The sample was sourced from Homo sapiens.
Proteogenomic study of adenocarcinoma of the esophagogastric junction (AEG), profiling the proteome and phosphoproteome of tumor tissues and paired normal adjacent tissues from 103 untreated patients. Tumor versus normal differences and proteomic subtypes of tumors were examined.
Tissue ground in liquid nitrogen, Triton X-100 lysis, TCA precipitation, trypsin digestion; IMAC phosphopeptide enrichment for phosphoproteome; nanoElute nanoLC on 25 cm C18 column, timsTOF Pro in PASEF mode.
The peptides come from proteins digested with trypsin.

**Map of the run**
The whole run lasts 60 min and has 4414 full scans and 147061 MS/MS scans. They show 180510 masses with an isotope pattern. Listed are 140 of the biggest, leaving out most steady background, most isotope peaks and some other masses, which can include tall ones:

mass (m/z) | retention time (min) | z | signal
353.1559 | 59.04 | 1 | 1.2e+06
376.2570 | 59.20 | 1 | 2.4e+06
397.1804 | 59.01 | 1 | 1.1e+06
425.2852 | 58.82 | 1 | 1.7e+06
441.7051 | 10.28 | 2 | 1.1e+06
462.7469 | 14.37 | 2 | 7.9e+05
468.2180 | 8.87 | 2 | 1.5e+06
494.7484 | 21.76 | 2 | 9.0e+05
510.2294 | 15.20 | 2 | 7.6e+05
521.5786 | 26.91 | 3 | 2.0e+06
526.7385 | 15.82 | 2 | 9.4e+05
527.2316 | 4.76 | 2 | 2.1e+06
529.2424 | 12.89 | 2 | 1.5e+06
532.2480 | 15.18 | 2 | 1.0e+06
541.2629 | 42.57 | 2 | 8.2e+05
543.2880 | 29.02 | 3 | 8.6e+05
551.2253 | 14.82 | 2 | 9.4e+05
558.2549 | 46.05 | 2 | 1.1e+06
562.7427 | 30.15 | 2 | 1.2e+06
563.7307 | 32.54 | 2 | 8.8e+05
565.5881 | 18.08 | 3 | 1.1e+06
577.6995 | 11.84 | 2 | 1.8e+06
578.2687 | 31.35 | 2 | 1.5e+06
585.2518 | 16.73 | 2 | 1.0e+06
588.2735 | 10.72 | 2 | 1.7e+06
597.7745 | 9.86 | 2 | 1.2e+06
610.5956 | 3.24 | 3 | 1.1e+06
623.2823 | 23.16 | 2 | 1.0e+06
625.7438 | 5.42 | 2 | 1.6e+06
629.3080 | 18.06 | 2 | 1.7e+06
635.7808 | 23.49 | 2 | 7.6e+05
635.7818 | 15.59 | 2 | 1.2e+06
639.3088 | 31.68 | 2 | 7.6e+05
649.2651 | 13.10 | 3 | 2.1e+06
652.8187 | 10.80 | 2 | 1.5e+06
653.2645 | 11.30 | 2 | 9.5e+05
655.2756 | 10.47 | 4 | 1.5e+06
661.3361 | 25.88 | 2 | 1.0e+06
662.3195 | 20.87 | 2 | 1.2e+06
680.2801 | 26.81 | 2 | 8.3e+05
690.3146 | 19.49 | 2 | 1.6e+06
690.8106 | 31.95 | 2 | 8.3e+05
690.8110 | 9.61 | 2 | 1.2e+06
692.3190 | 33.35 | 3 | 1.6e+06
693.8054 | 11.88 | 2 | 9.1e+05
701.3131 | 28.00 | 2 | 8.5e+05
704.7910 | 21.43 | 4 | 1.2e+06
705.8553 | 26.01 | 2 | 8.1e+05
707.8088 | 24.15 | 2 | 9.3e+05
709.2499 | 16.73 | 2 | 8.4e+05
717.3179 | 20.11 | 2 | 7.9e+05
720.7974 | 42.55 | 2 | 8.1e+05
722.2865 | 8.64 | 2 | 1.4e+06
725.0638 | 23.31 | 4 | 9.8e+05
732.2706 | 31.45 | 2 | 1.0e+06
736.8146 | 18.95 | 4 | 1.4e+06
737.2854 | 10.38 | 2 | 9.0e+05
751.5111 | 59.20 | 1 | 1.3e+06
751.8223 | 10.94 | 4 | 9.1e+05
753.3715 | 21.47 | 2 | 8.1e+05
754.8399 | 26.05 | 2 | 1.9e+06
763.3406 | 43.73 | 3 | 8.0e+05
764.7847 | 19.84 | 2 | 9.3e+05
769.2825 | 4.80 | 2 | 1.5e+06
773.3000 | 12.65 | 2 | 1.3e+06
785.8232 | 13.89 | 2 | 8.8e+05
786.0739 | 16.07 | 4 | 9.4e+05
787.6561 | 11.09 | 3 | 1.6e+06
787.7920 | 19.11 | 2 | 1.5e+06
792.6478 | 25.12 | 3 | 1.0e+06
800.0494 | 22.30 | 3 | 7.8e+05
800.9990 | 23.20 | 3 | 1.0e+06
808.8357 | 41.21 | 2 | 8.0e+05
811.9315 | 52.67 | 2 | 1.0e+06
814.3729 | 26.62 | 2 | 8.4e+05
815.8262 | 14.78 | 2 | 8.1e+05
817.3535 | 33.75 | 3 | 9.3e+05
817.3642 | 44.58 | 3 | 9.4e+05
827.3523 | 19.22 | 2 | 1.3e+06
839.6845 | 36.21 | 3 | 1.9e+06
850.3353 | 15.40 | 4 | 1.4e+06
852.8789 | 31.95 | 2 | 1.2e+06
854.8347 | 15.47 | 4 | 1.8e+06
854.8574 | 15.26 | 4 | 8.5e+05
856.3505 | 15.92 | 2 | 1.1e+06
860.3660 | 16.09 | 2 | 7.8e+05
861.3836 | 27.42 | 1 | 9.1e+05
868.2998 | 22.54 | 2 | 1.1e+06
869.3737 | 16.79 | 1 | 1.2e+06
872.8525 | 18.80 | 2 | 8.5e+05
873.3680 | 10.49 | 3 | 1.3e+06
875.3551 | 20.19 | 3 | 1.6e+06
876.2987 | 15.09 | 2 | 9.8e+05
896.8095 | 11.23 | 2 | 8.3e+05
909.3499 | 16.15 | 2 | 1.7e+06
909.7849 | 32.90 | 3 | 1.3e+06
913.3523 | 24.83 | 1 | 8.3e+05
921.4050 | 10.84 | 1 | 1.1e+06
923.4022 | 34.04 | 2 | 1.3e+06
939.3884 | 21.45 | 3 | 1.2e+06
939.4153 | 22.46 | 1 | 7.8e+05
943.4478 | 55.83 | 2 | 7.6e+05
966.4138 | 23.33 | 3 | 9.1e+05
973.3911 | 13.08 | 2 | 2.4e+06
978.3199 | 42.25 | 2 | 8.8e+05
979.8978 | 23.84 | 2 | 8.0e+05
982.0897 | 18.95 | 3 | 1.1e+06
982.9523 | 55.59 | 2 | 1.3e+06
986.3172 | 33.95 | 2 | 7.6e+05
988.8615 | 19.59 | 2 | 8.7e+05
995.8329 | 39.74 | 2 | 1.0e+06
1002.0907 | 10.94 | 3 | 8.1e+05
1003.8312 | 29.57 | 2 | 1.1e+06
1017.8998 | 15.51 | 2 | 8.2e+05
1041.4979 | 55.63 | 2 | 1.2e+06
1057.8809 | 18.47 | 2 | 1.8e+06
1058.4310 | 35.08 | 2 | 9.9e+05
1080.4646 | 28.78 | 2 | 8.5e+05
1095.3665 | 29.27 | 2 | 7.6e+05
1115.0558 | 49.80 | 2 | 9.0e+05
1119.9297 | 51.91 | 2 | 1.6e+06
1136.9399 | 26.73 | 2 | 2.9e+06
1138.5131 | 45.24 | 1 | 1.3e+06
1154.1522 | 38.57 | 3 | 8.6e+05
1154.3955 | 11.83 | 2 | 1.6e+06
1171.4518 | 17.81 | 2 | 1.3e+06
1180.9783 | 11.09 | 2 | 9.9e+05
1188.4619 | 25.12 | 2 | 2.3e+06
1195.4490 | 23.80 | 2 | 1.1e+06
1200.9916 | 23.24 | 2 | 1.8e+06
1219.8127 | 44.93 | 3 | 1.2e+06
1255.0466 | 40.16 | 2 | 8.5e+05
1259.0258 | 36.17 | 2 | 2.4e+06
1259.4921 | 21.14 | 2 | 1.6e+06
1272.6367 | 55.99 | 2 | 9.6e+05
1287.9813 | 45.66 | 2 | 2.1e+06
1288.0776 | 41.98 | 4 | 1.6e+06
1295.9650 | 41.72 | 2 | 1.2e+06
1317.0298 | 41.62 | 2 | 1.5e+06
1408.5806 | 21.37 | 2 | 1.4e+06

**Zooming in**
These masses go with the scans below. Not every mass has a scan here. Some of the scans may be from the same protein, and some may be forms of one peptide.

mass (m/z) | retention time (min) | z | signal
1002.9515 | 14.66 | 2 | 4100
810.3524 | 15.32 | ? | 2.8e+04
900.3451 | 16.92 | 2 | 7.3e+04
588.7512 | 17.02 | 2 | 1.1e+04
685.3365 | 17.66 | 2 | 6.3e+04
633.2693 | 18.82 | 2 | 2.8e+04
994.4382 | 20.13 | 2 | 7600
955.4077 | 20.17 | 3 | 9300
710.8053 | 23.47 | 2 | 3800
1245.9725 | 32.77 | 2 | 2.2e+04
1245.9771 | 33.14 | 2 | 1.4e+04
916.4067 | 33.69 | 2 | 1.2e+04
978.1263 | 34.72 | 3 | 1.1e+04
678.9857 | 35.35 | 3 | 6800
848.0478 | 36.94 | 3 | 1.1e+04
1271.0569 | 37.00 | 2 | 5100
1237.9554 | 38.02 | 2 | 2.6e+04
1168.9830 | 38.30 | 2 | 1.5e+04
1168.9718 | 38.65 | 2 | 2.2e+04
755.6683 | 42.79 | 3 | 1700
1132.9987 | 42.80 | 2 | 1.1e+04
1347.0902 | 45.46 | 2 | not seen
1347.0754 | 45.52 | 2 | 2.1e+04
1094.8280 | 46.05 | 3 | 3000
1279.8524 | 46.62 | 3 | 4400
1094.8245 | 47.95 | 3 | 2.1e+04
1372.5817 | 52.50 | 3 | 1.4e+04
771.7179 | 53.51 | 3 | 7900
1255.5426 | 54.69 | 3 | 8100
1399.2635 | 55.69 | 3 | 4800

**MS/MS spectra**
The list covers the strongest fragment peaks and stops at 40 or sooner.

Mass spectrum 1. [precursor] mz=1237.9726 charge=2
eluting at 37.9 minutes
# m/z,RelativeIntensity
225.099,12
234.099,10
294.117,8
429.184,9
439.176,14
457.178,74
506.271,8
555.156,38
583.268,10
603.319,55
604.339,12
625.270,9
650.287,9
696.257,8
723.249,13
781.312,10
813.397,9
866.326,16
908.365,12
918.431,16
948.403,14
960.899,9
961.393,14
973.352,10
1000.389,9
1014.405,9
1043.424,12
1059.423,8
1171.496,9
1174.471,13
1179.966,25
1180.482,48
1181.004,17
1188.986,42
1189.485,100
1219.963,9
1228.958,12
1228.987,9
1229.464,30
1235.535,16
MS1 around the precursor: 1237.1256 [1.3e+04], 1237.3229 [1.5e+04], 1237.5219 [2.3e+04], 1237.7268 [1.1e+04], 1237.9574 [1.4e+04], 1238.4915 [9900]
Peak assignments:
y4+ 506.271
y5+ 603.319
y8+ 918.431
y11+ 1235.535
y18++ 960.899
b2+ 225.099
b4+ 555.156
b6+ 723.249
b3-H3PO4+ 294.117
b4-H3PO4+ 457.178
b6-H3PO4+ 625.270
precursor-H3PO4++ 1188.986
precursor-H2O++ 1228.958
precursor-NH3++ 1229.464
y18++ iso1 961.393
precursor-H3PO4++ iso1 1189.485
Proposed sequence: HSS[+79.9663]YPAGTEDDEGMGEEPSPFR [moderate] / HS[+79.9663]SYPAGTEDDEGMGEEPSPFR [very weak]
The site of the modification is ambiguous.
Source protein: Bcl2-associated agonist of cell death (BAD, Q92934)

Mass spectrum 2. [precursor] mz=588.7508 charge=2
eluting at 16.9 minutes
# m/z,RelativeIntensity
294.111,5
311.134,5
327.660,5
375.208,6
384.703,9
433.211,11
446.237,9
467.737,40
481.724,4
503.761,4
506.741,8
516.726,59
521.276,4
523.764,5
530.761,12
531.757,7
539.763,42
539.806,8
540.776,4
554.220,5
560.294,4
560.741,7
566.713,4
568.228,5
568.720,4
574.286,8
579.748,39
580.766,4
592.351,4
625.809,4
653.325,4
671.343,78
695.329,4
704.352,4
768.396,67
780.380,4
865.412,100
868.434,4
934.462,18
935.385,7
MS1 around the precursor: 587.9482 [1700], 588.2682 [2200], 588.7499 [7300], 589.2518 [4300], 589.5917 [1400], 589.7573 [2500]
Peak assignments:
y4+ 446.237
y5+ 574.286
y6+ 671.343
y7+ 768.396
y7++ 384.703
y8+ 935.385
y9++ 516.726
y6-H2O+ 653.325
y6-NH3++ 327.660
y9-H3PO4+ 934.462
y9-H3PO4++ 467.737
b4-H3PO4+ 311.134
precursor-H3PO4++ 539.763
precursor-H2O++ 579.748
Proposed sequence: GSPS[+79.9663]PPQAEAR [very strong]
Source protein: SH3KBP1-binding protein 1 (SHKBP1, Q8TBC3)

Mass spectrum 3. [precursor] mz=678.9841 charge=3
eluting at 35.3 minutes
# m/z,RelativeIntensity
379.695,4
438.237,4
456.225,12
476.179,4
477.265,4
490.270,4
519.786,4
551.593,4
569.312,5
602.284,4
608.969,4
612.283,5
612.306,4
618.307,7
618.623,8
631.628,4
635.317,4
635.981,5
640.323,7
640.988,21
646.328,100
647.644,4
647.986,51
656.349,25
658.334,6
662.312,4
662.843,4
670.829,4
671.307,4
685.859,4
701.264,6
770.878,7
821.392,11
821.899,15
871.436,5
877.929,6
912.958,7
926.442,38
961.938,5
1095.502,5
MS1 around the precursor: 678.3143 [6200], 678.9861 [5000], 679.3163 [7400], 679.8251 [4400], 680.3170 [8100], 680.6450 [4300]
Peak assignments:
y4+ 456.225
y5+ 569.312
y6+ 656.349
y8+ 871.436
y12++ 602.284
y13++ 670.829
y15++ 770.878
y16++ 821.392
y17++ 877.929
y13-NH3++ 662.312
b10-H3PO4++ 490.270
precursor-H3PO4+++ 646.328
y16++ iso1 821.899
Proposed sequence: IS[+79.9663]LTSLHSASSNTSLSGHR [strong]
Source protein: SH3KBP1-binding protein 1 (SHKBP1, Q8TBC3)

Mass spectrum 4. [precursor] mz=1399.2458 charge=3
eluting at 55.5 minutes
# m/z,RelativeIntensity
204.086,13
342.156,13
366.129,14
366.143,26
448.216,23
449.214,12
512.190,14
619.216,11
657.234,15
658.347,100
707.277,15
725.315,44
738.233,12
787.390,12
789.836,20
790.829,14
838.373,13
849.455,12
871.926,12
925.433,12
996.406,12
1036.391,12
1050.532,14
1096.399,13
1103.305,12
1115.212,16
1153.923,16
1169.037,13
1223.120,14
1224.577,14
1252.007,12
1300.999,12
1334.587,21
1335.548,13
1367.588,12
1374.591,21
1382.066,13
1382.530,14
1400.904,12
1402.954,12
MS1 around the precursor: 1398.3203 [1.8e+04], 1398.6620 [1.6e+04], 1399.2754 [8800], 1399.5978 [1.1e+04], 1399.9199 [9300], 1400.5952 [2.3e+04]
Peak assignments:
y4+ 448.216
y6+ 658.347
y7+ 787.390
y22++ 1252.007
b6+ 707.277
b9+ 1036.391
b12+ 1335.548
Proposed sequence: NLS[+79.9663]PSQEEAGLEDGVSGEISDTELEQTDS[+79.9663]C[+57.0215]AEPLSEGR [weak] / NLSPS[+79.9663]QEEAGLEDGVSGEISDTELEQTDS[+79.9663]C[+57.0215]AEPLSEGR [very weak] / NLS[+79.9663]PSQEEAGLEDGVSGEISDTELEQT[+79.9663]DSC[+57.0215]AEPLSEGR [very weak]
The site of the modification is ambiguous.
Source protein: Poly(A)-specific ribonuclease PARN (PARN, O95453), if the peptide is right

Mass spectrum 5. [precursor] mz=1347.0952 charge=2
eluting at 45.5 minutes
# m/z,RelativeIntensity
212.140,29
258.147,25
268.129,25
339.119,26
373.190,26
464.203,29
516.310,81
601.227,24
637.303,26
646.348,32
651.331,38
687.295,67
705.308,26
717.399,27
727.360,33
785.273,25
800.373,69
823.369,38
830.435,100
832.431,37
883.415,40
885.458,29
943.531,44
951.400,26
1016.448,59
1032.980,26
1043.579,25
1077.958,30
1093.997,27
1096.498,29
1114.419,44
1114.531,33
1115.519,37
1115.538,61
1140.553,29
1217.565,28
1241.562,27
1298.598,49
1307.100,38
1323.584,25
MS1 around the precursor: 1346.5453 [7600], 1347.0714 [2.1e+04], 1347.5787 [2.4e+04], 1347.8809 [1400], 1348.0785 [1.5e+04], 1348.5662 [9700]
Peak assignments:
y4+ 516.310
y7+ 830.435
y8+ 943.531
b7+ 785.273
b10+ 1114.419
y2-NH3+ 258.147
b7-H3PO4+ 687.295
b8-H3PO4+ 800.373
b10-H3PO4+ 1016.448
b13-H3PO4+ 1323.584
Proposed sequence: S[+79.9663]SKSAEDLTDGSYDDVLNAEQLQK [moderate] / SSKS[+79.9663]AEDLTDGSYDDVLNAEQLQK [very weak] / SS[+79.9663]KSAEDLTDGSYDDVLNAEQLQK [very weak]
The site of the modification is ambiguous.
Source protein: Isoform 2 of Armadillo repeat-containing protein 10 (ARMC10, Q8N2F6-2) (or a close relative)

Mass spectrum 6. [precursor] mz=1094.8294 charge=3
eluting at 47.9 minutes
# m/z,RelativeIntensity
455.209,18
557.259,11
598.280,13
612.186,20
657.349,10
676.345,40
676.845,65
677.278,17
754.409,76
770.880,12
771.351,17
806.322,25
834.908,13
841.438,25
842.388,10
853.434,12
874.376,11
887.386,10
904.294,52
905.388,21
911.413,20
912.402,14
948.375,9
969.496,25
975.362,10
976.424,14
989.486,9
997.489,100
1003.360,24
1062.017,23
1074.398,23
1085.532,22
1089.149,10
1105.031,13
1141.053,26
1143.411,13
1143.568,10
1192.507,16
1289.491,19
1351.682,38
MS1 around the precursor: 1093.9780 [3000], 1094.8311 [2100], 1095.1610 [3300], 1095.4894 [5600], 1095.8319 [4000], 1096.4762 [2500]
Peak assignments:
y6+ 657.349
y7+ 754.409
y8+ 841.438
y10+ 969.496
y14+ 1351.682
y14++ 676.345
y17++ 834.908
y20++ 997.489
y22++ 1105.031
b5+ 612.186
b7+ 904.294
b8+ 1003.360
b9+ 1074.398
b11+ 1289.491
b6-H3PO4+ 677.278
b7-H3PO4+ 806.322
b8-H3PO4+ 905.388
b9-H3PO4+ 976.424
b10-H2O+ 1143.411
a8+ 975.362
precursor-NH3+++ 1089.149
int PEVE 455.209
y14++ iso1 676.845
Proposed sequence: VDS[+79.9663]TEYEVASQPEVETSPLGDGASPGPEQVK [moderate] / VDST[+79.9663]EYEVASQPEVETSPLGDGASPGPEQVK [very weak]
The site of the modification is ambiguous.
Source protein: Y+L amino acid transporter 1 (SLC7A7, Q9UM01)

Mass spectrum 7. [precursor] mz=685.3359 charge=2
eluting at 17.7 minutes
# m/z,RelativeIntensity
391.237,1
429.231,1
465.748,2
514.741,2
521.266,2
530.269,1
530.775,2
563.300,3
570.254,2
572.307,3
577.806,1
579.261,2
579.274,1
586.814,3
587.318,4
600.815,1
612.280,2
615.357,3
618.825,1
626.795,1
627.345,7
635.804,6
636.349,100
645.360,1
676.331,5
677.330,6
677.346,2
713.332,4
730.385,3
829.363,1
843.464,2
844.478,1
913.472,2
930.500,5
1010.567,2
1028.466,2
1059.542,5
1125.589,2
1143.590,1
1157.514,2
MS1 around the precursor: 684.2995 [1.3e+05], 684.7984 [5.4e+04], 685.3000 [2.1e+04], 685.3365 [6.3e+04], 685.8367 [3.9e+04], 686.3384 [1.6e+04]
Peak assignments:
y5+ 713.332
y8+ 1028.466
y8++ 514.741
y9+ 1157.514
y9++ 579.261
y10++ 635.804
b4+ 429.231
b10++ 612.280
y5-H3PO4+ 615.357
y6-H3PO4+ 730.385
y7-H3PO4+ 843.464
y8-H3PO4+ 930.500
y8-H3PO4++ 465.748
y9-H3PO4+ 1059.542
y9-H3PO4++ 530.269
y9-H2O++ 570.254
y10-H3PO4++ 586.814
y10-H2O++ 626.795
b9-H3PO4+ 1010.567
b10-H3PO4+ 1125.589
b10-H3PO4++ 563.300
precursor-H3PO4++ 636.349
precursor-H2O++ 676.331
y10-H3PO4++ iso1 587.318
Proposed sequence: VLESLDRS[+79.9663]KDK [very strong]
Source protein: BRI3-binding protein (BRI3BP, Q8WY22)

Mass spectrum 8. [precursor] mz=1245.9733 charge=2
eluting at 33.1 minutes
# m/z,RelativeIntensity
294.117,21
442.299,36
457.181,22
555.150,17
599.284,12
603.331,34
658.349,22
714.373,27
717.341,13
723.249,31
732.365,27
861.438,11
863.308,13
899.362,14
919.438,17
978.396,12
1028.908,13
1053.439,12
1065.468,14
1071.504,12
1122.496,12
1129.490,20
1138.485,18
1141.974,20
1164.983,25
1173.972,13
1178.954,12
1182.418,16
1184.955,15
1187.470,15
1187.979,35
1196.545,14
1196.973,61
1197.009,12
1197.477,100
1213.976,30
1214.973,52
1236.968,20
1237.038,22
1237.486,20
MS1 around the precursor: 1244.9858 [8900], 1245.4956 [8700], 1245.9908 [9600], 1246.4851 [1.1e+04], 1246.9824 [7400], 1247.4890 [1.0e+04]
Peak assignments:
y5+ 603.331
y6+ 732.365
y9+ 1065.468
y10+ 1122.496
b4+ 555.150
b6+ 723.249
b3-H3PO4+ 294.117
b4-H3PO4+ 457.181
b8-H2O+ 863.308
precursor-H3PO4++ 1196.973
precursor-CH4SO++ 1213.976
precursor-H2O++ 1236.968
precursor-H3PO4++ iso1 1197.477
Proposed sequence: HS[+79.9663]SYPAGTEDDEGM[+15.9949]GEEPSPFR [weak] / HSS[+79.9663]YPAGTEDDEGM[+15.9949]GEEPSPFR [very weak] / HSSY[+79.9663]PAGTEDDEGM[+15.9949]GEEPSPFR [very weak]
The site of the modification is ambiguous.
Source protein: Bcl2-associated agonist of cell death (BAD, Q92934)

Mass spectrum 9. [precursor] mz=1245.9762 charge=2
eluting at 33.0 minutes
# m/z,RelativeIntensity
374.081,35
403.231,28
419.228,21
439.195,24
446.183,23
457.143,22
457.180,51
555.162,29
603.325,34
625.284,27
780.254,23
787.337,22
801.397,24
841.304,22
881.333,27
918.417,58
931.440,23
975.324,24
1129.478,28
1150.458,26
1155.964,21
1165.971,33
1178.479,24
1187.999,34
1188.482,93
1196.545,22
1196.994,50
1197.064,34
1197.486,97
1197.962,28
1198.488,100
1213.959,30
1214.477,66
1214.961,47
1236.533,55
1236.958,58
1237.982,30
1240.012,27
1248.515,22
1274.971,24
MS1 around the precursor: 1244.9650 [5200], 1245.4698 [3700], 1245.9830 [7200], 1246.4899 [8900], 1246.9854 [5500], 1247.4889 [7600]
Peak assignments:
y5+ 603.325
y8+ 918.417
b4+ 555.162
b8+ 881.333
b3-H2O+ 374.081
b4-H3PO4+ 457.180
b6-H3PO4+ 625.284
precursor-H3PO4++ 1196.994
precursor-H2O++ 1236.958
precursor-H3PO4++ iso1 1197.486
Proposed sequence: HS[+79.9663]SYPAGTEDDEGM[+15.9949]GEEPSPFR [very weak] / HSS[+79.9663]YPAGTEDDEGM[+15.9949]GEEPSPFR [very weak]
The site of the modification is ambiguous.
Source protein: Bcl2-associated agonist of cell death (BAD, Q92934), if the peptide is right

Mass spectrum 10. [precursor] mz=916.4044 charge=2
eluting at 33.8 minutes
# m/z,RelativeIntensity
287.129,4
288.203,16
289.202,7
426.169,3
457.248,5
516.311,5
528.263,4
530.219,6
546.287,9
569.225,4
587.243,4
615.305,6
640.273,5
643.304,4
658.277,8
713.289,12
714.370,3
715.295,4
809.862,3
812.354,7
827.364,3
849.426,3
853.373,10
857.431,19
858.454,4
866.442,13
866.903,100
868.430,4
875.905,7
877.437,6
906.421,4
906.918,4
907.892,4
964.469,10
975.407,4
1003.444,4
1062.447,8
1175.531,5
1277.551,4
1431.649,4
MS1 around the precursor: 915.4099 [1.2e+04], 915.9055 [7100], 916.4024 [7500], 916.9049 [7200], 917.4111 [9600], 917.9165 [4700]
Peak assignments:
y5+ 546.287
y6+ 713.289
y7+ 812.354
y9+ 1062.447
y10+ 1175.531
y14+ 1431.649
y6-H3PO4+ 615.305
y7-H3PO4+ 714.370
y8-H3PO4+ 877.437
y9-H3PO4+ 964.469
b7-NH3+ 569.225
b8-NH3+ 640.273
b11-NH3+ 1003.444
precursor-NH3++ 907.892
Proposed sequence: SQANGAGALSYVS[+79.9663]PNTSK [strong]
Source protein: Poly(A)-specific ribonuclease PARN (PARN, O95453)

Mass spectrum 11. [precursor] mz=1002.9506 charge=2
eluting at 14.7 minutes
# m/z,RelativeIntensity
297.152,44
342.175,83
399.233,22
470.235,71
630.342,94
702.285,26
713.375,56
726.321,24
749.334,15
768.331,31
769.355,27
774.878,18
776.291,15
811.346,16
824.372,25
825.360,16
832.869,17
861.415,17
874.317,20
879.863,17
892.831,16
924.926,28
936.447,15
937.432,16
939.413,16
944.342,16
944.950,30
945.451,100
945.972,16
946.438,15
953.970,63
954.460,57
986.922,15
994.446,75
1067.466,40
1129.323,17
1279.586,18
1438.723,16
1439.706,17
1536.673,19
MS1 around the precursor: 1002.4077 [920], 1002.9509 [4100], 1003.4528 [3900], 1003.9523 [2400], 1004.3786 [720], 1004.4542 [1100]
Peak assignments:
y5+ 630.342
y6+ 811.346
y7+ 939.413
y9+ 1067.466
y14++ 768.331
b4+ 342.175
b5+ 470.235
y6-H3PO4+ 713.375
y17-H3PO4++ 861.415
precursor-H3PO4++ 953.970
precursor-NH3++ 994.446
int PQA 297.152
Proposed sequence: QGGVQPQAGDGAQT[+79.9663]PKEEK [strong]
Source protein: E3 ubiquitin-protein ligase TRIM56 (TRIM56, Q9BRZ2)

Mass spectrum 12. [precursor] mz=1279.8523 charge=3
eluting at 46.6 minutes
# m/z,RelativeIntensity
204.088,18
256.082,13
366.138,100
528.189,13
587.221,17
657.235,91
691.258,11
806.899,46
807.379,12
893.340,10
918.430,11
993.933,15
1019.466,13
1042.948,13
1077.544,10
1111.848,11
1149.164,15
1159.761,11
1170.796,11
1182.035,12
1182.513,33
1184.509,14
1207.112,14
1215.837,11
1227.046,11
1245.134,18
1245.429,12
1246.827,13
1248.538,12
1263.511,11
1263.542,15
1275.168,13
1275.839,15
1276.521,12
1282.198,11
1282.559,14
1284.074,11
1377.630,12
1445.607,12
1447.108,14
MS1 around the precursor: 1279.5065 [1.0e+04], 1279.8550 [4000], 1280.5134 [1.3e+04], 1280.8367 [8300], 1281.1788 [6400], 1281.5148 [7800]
Peak assignments: nothing assigned
Proposed sequence: unidentified

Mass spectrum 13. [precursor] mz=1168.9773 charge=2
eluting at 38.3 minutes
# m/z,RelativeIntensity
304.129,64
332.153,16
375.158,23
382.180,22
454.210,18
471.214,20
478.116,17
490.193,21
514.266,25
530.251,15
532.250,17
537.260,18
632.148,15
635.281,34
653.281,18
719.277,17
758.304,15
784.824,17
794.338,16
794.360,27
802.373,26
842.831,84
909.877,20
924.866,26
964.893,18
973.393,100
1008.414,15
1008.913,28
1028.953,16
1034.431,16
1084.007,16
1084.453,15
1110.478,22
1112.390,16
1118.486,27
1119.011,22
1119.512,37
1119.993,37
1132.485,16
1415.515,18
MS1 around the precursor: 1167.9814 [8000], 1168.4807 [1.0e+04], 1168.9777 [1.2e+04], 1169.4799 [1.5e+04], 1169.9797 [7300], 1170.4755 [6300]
Peak assignments:
y14+ 1415.515
y17++ 842.831
y20++ 1008.414
b6+ 653.281
b3-H2O+ 304.129
b6-H2O+ 635.281
precursor-H3PO4++ 1119.993
y20++ iso1 1008.913
Proposed sequence: SFSAPYPTAGGSAGPEAC[+57.0215]SS[+79.9663]AER [very weak] / SFSAPYPTAGGSAGPEAC[+57.0215]S[+79.9663]SAER [very weak]
The site of the modification is ambiguous.
Source protein: Dapper homolog 3 (DACT3, Q96B18), if the peptide is right

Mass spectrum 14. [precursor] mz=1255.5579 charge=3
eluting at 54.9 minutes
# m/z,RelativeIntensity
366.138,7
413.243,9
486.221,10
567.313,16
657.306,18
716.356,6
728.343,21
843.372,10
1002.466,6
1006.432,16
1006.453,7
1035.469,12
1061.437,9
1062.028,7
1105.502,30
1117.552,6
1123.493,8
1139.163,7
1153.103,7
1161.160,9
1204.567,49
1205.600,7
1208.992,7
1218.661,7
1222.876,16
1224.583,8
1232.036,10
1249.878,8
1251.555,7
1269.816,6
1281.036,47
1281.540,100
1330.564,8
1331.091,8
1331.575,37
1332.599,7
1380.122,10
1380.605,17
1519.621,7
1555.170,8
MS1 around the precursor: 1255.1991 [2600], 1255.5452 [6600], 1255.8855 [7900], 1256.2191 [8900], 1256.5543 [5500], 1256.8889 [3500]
Peak assignments:
y5+ 567.313
y22++ 1281.036
y23++ 1330.564
y24++ 1380.122
b4+ 413.243
b6+ 657.306
b7+ 728.343
b8+ 843.372
b9+ 1006.432
b10+ 1105.502
b11+ 1204.567
y22-H3PO4++ 1232.036
precursor-H3PO4+++ 1222.876
precursor-NH3+++ 1249.878
y22++ iso1 1281.540
Proposed sequence: GLLEDEADYVVPVEDNDENYIHPTESSS[+79.9663]PPPEK [weak] / GLLEDEADYVVPVEDNDENY[+79.9663]IHPTESSSPPPEK [very weak] / GLLEDEADYVVPVEDNDENYIHPTESS[+79.9663]SPPPEK [very weak] / GLLEDEADYVVPVEDNDENYIHPTES[+79.9663]SSPPPEK [very weak]
The site of the modification is ambiguous.
Source protein: B-cell linker protein (BLNK, Q8WV28)

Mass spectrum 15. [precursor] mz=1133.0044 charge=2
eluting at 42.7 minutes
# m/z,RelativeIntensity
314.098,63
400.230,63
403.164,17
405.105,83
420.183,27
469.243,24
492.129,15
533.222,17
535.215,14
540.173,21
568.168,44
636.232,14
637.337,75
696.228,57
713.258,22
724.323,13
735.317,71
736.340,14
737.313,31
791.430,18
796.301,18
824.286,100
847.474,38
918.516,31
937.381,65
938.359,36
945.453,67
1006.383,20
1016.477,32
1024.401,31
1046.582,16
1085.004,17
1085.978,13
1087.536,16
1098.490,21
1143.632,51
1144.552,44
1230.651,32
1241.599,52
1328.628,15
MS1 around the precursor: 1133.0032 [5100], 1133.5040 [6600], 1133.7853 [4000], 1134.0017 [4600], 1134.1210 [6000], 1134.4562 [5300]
Peak assignments:
y4+ 400.230
y7+ 735.317
y9+ 945.453
y11+ 1087.536
y12+ 1144.552
y13+ 1241.599
y14+ 1328.628
b3+ 405.105
b4+ 568.168
b5+ 696.228
b6+ 824.286
b7+ 937.381
b8+ 1024.401
y7-H3PO4+ 637.337
y9-H3PO4+ 847.474
y10-H3PO4+ 918.516
y12-H3PO4+ 1046.582
y13-H3PO4+ 1143.632
y14-H3PO4+ 1230.651
b8-H2O+ 1006.383
a4+ 540.173
Proposed sequence: DC[+57.0215]EYQQISPGAAPLPAS[+79.9663]PGAR [very strong]
Source protein: Palmitoyltransferase ZDHHC18 (ZDHHC18, Q9NUE0)

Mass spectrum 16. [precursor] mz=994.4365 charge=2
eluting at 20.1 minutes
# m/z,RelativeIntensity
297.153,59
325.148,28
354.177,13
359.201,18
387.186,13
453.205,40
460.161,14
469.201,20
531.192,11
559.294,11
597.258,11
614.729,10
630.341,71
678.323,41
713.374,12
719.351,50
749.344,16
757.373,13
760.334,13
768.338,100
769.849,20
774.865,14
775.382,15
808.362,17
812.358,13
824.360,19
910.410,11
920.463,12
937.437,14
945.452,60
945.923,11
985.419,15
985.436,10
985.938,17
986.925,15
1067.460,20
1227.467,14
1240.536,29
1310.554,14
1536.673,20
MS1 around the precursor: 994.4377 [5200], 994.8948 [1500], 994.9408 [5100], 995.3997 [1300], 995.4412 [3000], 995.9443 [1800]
Against scan 11, the neutral mass is about 17.03 Da lighter. The peaks in common include scan 11's y5+, y9+ and y14++. Shifted by that mass: scan 11's b4+ to 325.148, b5+ to 453.205.
Peak assignments:
y5+ 630.341
y9+ 1067.460
y12+ 1310.554
y14++ 768.338
y17++ 910.410
b4+ 325.148
b5+ 453.205
b7+ 678.323
b8+ 749.344
y3-H2O+ 387.186
y6-H3PO4+ 713.374
y14-H3PO4++ 719.351
a4+ 297.153
precursor-H3PO4++ 945.452
precursor-H2O++ 985.436
precursor-NH3++ 985.938
int QPQ 354.177
int PQAGD 469.201
Proposed sequence: [-17.0265]-QGGVQPQAGDGAQT[+79.9663]PKEEK [strong]
Source protein: E3 ubiquitin-protein ligase TRIM56 (TRIM56, Q9BRZ2)

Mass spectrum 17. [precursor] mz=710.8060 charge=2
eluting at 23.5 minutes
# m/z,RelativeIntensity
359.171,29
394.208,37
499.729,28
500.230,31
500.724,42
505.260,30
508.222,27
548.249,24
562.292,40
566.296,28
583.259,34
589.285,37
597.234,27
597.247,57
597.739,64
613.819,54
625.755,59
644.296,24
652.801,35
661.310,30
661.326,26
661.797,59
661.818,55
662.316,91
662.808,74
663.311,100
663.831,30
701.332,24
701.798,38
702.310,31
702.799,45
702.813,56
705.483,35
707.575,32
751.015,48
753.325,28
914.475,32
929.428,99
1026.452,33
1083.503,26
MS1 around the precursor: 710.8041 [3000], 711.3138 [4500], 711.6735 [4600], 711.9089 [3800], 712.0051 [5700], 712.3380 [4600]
Peak assignments:
y7+ 589.285
y11+ 929.428
y13++ 597.247
y14++ 625.755
y12-H3PO4++ 499.729
y13-H3PO4++ 548.249
b5-H3PO4+ 394.208
b7-H3PO4+ 562.292
precursor-H3PO4++ 661.818
precursor-H2O++ 701.798
y12-H3PO4++ iso1 500.230
Proposed sequence: GLGPS[+79.9663]PAGDGPSGSGK [strong]
Source protein: Bcl2-associated agonist of cell death (BAD, Q92934)

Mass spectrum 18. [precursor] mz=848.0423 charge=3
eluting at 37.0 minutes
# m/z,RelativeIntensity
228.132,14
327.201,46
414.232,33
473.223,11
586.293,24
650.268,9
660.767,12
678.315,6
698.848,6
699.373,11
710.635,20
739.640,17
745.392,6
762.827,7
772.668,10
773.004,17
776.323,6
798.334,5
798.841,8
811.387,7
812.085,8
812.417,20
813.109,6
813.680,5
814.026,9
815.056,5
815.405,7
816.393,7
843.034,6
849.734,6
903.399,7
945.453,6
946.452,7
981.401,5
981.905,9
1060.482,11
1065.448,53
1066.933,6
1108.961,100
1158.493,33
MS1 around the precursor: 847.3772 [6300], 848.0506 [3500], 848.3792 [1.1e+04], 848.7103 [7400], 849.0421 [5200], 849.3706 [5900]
Peak assignments: nothing assigned
Proposed sequence: no confident match

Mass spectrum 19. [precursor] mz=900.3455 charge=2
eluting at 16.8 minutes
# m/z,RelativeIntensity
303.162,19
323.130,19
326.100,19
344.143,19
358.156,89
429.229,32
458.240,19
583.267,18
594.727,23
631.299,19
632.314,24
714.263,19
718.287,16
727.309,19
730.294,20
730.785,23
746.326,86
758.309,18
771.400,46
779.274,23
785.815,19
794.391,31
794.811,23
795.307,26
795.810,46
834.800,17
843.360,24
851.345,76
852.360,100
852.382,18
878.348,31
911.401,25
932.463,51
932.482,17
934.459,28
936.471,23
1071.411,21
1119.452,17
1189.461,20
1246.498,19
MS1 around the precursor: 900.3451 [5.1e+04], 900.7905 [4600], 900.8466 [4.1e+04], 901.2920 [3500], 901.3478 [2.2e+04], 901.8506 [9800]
Peak assignments: nothing assigned
Proposed sequence: unassigned

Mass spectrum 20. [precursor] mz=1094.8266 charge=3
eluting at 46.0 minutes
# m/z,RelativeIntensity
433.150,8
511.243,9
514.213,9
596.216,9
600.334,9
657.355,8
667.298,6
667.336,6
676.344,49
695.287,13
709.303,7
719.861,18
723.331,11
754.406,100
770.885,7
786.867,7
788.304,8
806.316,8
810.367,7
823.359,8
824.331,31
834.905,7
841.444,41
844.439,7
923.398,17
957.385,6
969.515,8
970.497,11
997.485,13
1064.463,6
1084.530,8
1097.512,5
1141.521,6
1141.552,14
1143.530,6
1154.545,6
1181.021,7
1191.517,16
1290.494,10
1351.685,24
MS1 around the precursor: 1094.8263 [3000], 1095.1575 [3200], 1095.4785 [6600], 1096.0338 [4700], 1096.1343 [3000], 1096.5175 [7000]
Peak assignments:
y5+ 600.334
y6+ 657.355
y7+ 754.406
y8+ 841.444
y11+ 1084.530
y12+ 1141.552
y14+ 1351.685
y14++ 676.344
y15++ 719.861
y17++ 834.905
y20++ 997.485
b6+ 695.287
b7+ 824.331
b8+ 923.398
y14-H2O++ 667.336
b5-H2O+ 514.213
b7-H2O+ 806.316
b11-H3PO4+ 1191.517
Proposed sequence: VDSTEYEVAS[+79.9663]QPEVETSPLGDGASPGPEQVK [strong]
Source protein: Y+L amino acid transporter 1 (SLC7A7, Q9UM01)

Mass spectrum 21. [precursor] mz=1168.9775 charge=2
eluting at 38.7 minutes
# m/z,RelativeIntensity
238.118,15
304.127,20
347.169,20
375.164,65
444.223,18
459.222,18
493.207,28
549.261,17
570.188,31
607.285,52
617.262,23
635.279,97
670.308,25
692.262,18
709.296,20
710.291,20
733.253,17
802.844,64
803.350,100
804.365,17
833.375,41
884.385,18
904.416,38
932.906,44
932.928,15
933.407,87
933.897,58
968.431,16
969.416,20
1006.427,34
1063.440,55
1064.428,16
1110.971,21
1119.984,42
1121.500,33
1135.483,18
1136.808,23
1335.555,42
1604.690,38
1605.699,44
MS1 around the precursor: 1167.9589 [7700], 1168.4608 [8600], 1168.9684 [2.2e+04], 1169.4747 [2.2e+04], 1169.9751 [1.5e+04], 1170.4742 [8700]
Peak assignments:
y5+ 549.261
y6+ 709.296
y9+ 1006.427
y10+ 1063.440
y14+ 1335.555
y17+ 1604.690
y17++ 802.844
y18++ 884.385
y19++ 932.906
y20++ 968.431
b5+ 570.188
b6+ 733.253
y4-H2O+ 444.223
y6-NH3+ 692.262
b3-H3PO4+ 304.127
b4-H3PO4+ 375.164
b6-H3PO4+ 635.279
b8-H3PO4+ 833.375
b9-H3PO4+ 904.416
precursor-H3PO4++ 1119.984
int PYPT 459.222
y17++ iso1 803.350
y19++ iso1 933.407
y17+ iso1 1605.699
Proposed sequence: S[+79.9663]FSAPYPTAGGSAGPEAC[+57.0215]SSAER [moderate] / SFS[+79.9663]APYPTAGGSAGPEAC[+57.0215]SSAER [very weak]
The site of the modification is ambiguous.
Source protein: Dapper homolog 3 (DACT3, Q96B18)

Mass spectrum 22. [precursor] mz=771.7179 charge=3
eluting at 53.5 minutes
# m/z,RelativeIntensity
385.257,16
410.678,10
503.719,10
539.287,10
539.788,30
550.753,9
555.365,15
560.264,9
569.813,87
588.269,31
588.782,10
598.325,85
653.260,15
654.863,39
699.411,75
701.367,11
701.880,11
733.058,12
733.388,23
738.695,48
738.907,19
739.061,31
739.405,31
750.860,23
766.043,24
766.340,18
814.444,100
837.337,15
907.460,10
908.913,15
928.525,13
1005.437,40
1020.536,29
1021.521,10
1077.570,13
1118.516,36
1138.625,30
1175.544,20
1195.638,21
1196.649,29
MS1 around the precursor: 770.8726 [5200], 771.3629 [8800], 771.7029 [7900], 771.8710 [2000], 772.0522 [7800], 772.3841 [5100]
Peak assignments:
y3+ 385.257
y5+ 555.365
y7+ 699.411
y8+ 814.444
y11+ 1138.625
y11++ 569.813
y12+ 1195.638
y12++ 598.325
y13++ 654.863
y15++ 738.907
b5+ 653.260
b7+ 837.337
b9+ 1005.437
b10+ 1118.516
b11+ 1175.544
b11++ 588.269
b20++ 1021.521
b9-H3PO4+ 907.460
b10-H3PO4+ 1020.536
b10-H2O++ 550.753
b11-H3PO4+ 1077.570
b11-H3PO4++ 539.287
b14-H3PO4++ 701.367
precursor-H3PO4+++ 739.061
precursor-NH3+++ 766.043
y15++ iso1 739.405
y12+ iso1 1196.649
Proposed sequence: SIS[+79.9663]REPSPALGPNLDGSGLLPR [weak] / SISREPS[+79.9663]PALGPNLDGSGLLPR [very weak] / S[+79.9663]ISREPSPALGPNLDGSGLLPR [very weak]
The site of the modification is ambiguous.
Source protein: E3 ubiquitin-protein ligase TRIM56 (TRIM56, Q9BRZ2)

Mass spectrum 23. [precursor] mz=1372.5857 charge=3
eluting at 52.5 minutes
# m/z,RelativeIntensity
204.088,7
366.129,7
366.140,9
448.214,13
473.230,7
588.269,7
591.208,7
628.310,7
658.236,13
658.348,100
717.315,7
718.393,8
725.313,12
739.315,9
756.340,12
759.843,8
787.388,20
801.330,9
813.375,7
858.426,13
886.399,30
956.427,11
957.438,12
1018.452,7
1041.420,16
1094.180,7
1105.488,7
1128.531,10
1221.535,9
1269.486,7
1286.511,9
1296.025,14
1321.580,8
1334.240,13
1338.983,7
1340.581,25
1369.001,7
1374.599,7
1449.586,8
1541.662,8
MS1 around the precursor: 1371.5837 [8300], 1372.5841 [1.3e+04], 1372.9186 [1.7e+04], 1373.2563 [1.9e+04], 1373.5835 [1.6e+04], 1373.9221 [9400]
Peak assignments:
y4+ 448.214
y6+ 658.348
y7+ 787.388
y8+ 858.426
y9+ 1018.452
y10+ 1105.488
y13++ 725.313
b7+ 756.340
b9+ 956.427
y23-H2O++ 1286.511
b7-NH3+ 739.315
b9+ iso1 957.438
Proposed sequence: NLSPSQEEAGLEDGVSGEIS[+79.9663]DTELEQTDSC[+57.0215]AEPLSEGR [very weak] / NLSPSQEEAGLEDGVS[+79.9663]GEISDTELEQTDSC[+57.0215]AEPLSEGR [very weak] / NLSPSQEEAGLEDGVSGEISDT[+79.9663]ELEQTDSC[+57.0215]AEPLSEGR [very weak] / NLSPSQEEAGLEDGVSGEISDTELEQT[+79.9663]DSC[+57.0215]AEPLSEGR [very weak]
The site of the modification is ambiguous.
Source protein: Poly(A)-specific ribonuclease PARN (PARN, O95453)

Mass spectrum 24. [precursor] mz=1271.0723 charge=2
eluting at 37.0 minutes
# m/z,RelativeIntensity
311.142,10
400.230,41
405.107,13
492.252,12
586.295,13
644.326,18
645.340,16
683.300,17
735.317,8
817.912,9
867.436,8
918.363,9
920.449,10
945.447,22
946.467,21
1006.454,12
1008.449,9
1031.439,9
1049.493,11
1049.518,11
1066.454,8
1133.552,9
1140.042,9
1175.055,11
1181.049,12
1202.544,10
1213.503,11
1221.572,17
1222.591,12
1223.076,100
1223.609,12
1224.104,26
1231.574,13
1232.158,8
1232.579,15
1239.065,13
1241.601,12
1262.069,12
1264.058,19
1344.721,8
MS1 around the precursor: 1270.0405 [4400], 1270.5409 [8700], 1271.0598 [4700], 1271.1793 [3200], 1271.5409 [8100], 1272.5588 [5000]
Peak assignments:
y4+ 400.230
y7+ 735.317
y9+ 945.447
y13+ 1241.601
y13-H2O+ 1223.609
precursor-H3PO4++ 1221.572
precursor-NH3++ 1262.069
int DC[+57.0215]E 405.107
Proposed sequence: M[+15.9949]KDC[+57.0215]EYQQISPGAAPLPAS[+79.9663]PGAR selected as M+1 [weak]
Source protein: Palmitoyltransferase ZDHHC18 (ZDHHC18, Q9NUE0), if the peptide is right

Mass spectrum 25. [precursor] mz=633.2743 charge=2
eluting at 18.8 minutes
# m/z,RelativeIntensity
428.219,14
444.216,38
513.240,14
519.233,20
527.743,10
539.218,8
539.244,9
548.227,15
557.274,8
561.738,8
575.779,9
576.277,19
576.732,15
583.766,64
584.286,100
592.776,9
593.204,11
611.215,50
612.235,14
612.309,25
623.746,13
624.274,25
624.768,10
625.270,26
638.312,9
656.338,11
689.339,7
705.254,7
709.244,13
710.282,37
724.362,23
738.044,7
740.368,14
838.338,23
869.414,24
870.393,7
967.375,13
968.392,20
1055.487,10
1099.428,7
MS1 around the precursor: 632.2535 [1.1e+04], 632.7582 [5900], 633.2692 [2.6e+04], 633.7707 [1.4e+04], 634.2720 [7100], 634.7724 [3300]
Peak assignments:
y4+ 444.216
y5+ 611.215
y6+ 710.282
y7+ 838.338
y8+ 967.375
y9++ 548.227
y10++ 576.732
b4+ 428.219
y5-H3PO4+ 513.240
y5-H2O+ 593.204
y6-H3PO4+ 612.309
y7-H3PO4+ 740.368
y8-H3PO4+ 869.414
y9-H2O++ 539.218
y10-H3PO4++ 527.743
b5-NH3+ 539.244
b6-NH3+ 638.312
b7-H3PO4+ 724.362
precursor-H3PO4++ 584.286
precursor-H2O++ 624.274
precursor-NH3++ 624.768
Proposed sequence: IGQEQVS[+79.9663]PGDR [very strong]
Source protein: Zinc finger protein 264 (ZNF264, O43296)

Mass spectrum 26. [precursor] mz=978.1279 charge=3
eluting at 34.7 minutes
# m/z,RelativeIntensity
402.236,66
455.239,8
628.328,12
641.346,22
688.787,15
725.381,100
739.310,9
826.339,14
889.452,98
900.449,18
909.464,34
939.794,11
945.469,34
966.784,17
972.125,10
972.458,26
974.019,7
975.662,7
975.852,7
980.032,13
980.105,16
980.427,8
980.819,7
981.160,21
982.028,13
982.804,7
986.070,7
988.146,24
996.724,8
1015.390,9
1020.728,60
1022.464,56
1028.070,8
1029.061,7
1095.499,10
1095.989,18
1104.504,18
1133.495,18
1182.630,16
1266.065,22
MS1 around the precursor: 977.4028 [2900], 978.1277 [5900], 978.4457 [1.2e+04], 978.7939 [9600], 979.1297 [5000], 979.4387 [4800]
Peak assignments: nothing assigned
Proposed sequence: no confident match

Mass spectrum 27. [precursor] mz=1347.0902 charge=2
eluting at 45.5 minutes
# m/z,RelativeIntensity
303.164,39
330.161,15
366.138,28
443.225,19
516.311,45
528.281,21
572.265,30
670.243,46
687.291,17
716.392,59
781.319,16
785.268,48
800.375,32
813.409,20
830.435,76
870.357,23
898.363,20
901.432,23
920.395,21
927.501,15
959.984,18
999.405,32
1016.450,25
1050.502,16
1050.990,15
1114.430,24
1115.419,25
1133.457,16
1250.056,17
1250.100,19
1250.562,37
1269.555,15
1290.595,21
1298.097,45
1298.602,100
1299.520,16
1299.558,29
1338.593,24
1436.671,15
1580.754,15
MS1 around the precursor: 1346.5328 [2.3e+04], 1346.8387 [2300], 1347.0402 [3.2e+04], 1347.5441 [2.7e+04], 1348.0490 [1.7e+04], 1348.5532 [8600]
Peak assignments:
y4+ 516.311
y6+ 716.392
y7+ 830.435
b3+ 303.164
b6+ 670.243
b7+ 785.268
b8+ 898.363
b9+ 999.405
b10+ 1114.430
y7-NH3+ 813.409
b5-H3PO4+ 443.225
b6-H3PO4+ 572.265
b7-H3PO4+ 687.291
b8-H3PO4+ 800.375
b9-H3PO4+ 901.432
b10-H3PO4+ 1016.450
a8+ 870.357
precursor-H3PO4++ 1298.097
precursor-NH3++ 1338.593
precursor-H3PO4++ iso1 1298.602
Proposed sequence: SSKS[+79.9663]AEDLTDGSYDDVLNAEQLQK [moderate] / SS[+79.9663]KSAEDLTDGSYDDVLNAEQLQK [very weak]
The site of the modification is ambiguous.
Source protein: Isoform 2 of Armadillo repeat-containing protein 10 (ARMC10, Q8N2F6-2) (or a close relative)

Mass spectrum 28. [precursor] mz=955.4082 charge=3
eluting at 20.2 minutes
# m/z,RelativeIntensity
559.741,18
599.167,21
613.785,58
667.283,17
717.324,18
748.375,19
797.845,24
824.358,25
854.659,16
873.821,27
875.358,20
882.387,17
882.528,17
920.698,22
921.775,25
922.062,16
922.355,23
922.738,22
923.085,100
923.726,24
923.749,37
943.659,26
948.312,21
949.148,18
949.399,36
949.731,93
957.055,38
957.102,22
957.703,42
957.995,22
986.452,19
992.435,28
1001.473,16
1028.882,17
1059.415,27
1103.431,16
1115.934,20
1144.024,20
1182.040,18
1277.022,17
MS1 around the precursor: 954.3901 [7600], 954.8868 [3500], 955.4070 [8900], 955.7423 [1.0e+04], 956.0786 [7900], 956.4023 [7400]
Peak assignments:
y7+ 748.375
y9+ 992.435
y11++ 613.785
b20++ 1115.934
b23++ 1277.022
y18-H2O++ 1059.415
precursor-H3PO4+++ 922.738
precursor-H2O+++ 949.399
precursor-NH3+++ 949.731
Proposed sequence: EEGAQTLEEDRAQT[+79.9663]PHEDGGPQPHR [very weak] / EEGAQT[+79.9663]LEEDRAQTPHEDGGPQPHR [very weak]
The site of the modification is ambiguous.
Source protein: E3 ubiquitin-protein ligase TRIM56 (TRIM56, Q9BRZ2), if the peptide is right

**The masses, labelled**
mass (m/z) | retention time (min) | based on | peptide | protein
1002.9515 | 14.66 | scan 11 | QGGVQPQAGDGAQT[+79.9663]PKEEK | TRIM56
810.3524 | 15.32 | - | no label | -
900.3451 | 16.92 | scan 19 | no label | -
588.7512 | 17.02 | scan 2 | GSPS[+79.9663]PPQAEAR | SHKBP1
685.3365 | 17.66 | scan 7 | VLESLDRS[+79.9663]KDK | BRI3BP
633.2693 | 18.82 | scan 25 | IGQEQVS[+79.9663]PGDR | ZNF264
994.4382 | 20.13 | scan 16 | [-17.0265]-QGGVQPQAGDGAQT[+79.9663]PKEEK | TRIM56
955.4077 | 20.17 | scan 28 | EEGAQTLEEDRAQT[+79.9663]PHEDGGPQPHR (only a guess) | TRIM56, if the peptide is right
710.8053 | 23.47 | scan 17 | GLGPS[+79.9663]PAGDGPSGSGK | BAD
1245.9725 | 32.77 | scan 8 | HS[+79.9663]SYPAGTEDDEGM[+15.9949]GEEPSPFR (site uncertain) | BAD
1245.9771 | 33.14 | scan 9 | HS[+79.9663]SYPAGTEDDEGM[+15.9949]GEEPSPFR (only a guess) | BAD, if the peptide is right
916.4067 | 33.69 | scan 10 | SQANGAGALSYVS[+79.9663]PNTSK | PARN
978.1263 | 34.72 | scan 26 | no label | -
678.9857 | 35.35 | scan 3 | IS[+79.9663]LTSLHSASSNTSLSGHR | SHKBP1
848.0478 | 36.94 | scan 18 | no label | -
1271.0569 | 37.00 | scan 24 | M[+15.9949]KDC[+57.0215]EYQQISPGAAPLPAS[+79.9663]PGAR selected as M+1 (uncertain) | ZDHHC18, if the peptide is right
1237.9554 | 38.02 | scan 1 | HSS[+79.9663]YPAGTEDDEGMGEEPSPFR (site uncertain) | BAD
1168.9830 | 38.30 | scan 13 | SFSAPYPTAGGSAGPEAC[+57.0215]SS[+79.9663]AER (only a guess) | DACT3, if the peptide is right
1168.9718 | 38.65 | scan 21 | S[+79.9663]FSAPYPTAGGSAGPEAC[+57.0215]SSAER (site uncertain) | DACT3
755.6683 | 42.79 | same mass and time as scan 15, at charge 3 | DC[+57.0215]EYQQISPGAAPLPAS[+79.9663]PGAR | ZDHHC18
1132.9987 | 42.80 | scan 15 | DC[+57.0215]EYQQISPGAAPLPAS[+79.9663]PGAR | ZDHHC18
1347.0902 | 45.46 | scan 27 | SSKS[+79.9663]AEDLTDGSYDDVLNAEQLQK (site uncertain) | ARMC10 (or a close relative)
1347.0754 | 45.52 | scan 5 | S[+79.9663]SKSAEDLTDGSYDDVLNAEQLQK (site uncertain) | ARMC10 (or a close relative)
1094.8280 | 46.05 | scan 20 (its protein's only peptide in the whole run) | VDSTEYEVAS[+79.9663]QPEVETSPLGDGASPGPEQVK | SLC7A7 (rests on one peptide)
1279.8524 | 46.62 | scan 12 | no label | -
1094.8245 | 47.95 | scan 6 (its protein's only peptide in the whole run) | VDS[+79.9663]TEYEVASQPEVETSPLGDGASPGPEQVK (site uncertain) | SLC7A7 (rests on one peptide)
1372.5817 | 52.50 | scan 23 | NLSPSQEEAGLEDGVSGEIS[+79.9663]DTELEQTDSC[+57.0215]AEPLSEGR (site uncertain) | PARN
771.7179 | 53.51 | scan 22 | SIS[+79.9663]REPSPALGPNLDGSGLLPR (site uncertain) | TRIM56
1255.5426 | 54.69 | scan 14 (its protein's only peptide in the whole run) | GLLEDEADYVVPVEDNDENYIHPTESSS[+79.9663]PPPEK (site uncertain) | BLNK (rests on one peptide)
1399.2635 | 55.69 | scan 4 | NLS[+79.9663]PSQEEAGLEDGVSGEISDTELEQTDS[+79.9663]C[+57.0215]AEPLSEGR (only a guess) | PARN, if the peptide is right

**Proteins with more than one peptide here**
- Scans 1, 8 and 17: 2 peptides of Bcl2-associated agonist of cell death (BAD, Q92934). These scans cover residues 21-36 and 73-94 of its 168 residues. Scan 9 may belong here too.
- Scans 2 and 3: 2 peptides of SH3KBP1-binding protein 1 (SHKBP1, Q8TBC3). These scans cover residues 627-656 of its 707 residues.
- Scans 10 and 23: 2 peptides of Poly(A)-specific ribonuclease PARN (PARN, O95453). These scans cover residues 151-168 and 568-605 of its 639 residues. Scan 4 may belong here too.
- Scans 11, 16 and 22: 2 peptides of E3 ubiquitin-protein ligase TRIM56 (TRIM56, Q9BRZ2). These scans cover residues 405-423 and 469-490 of its 755 residues. Scan 28 may belong here too.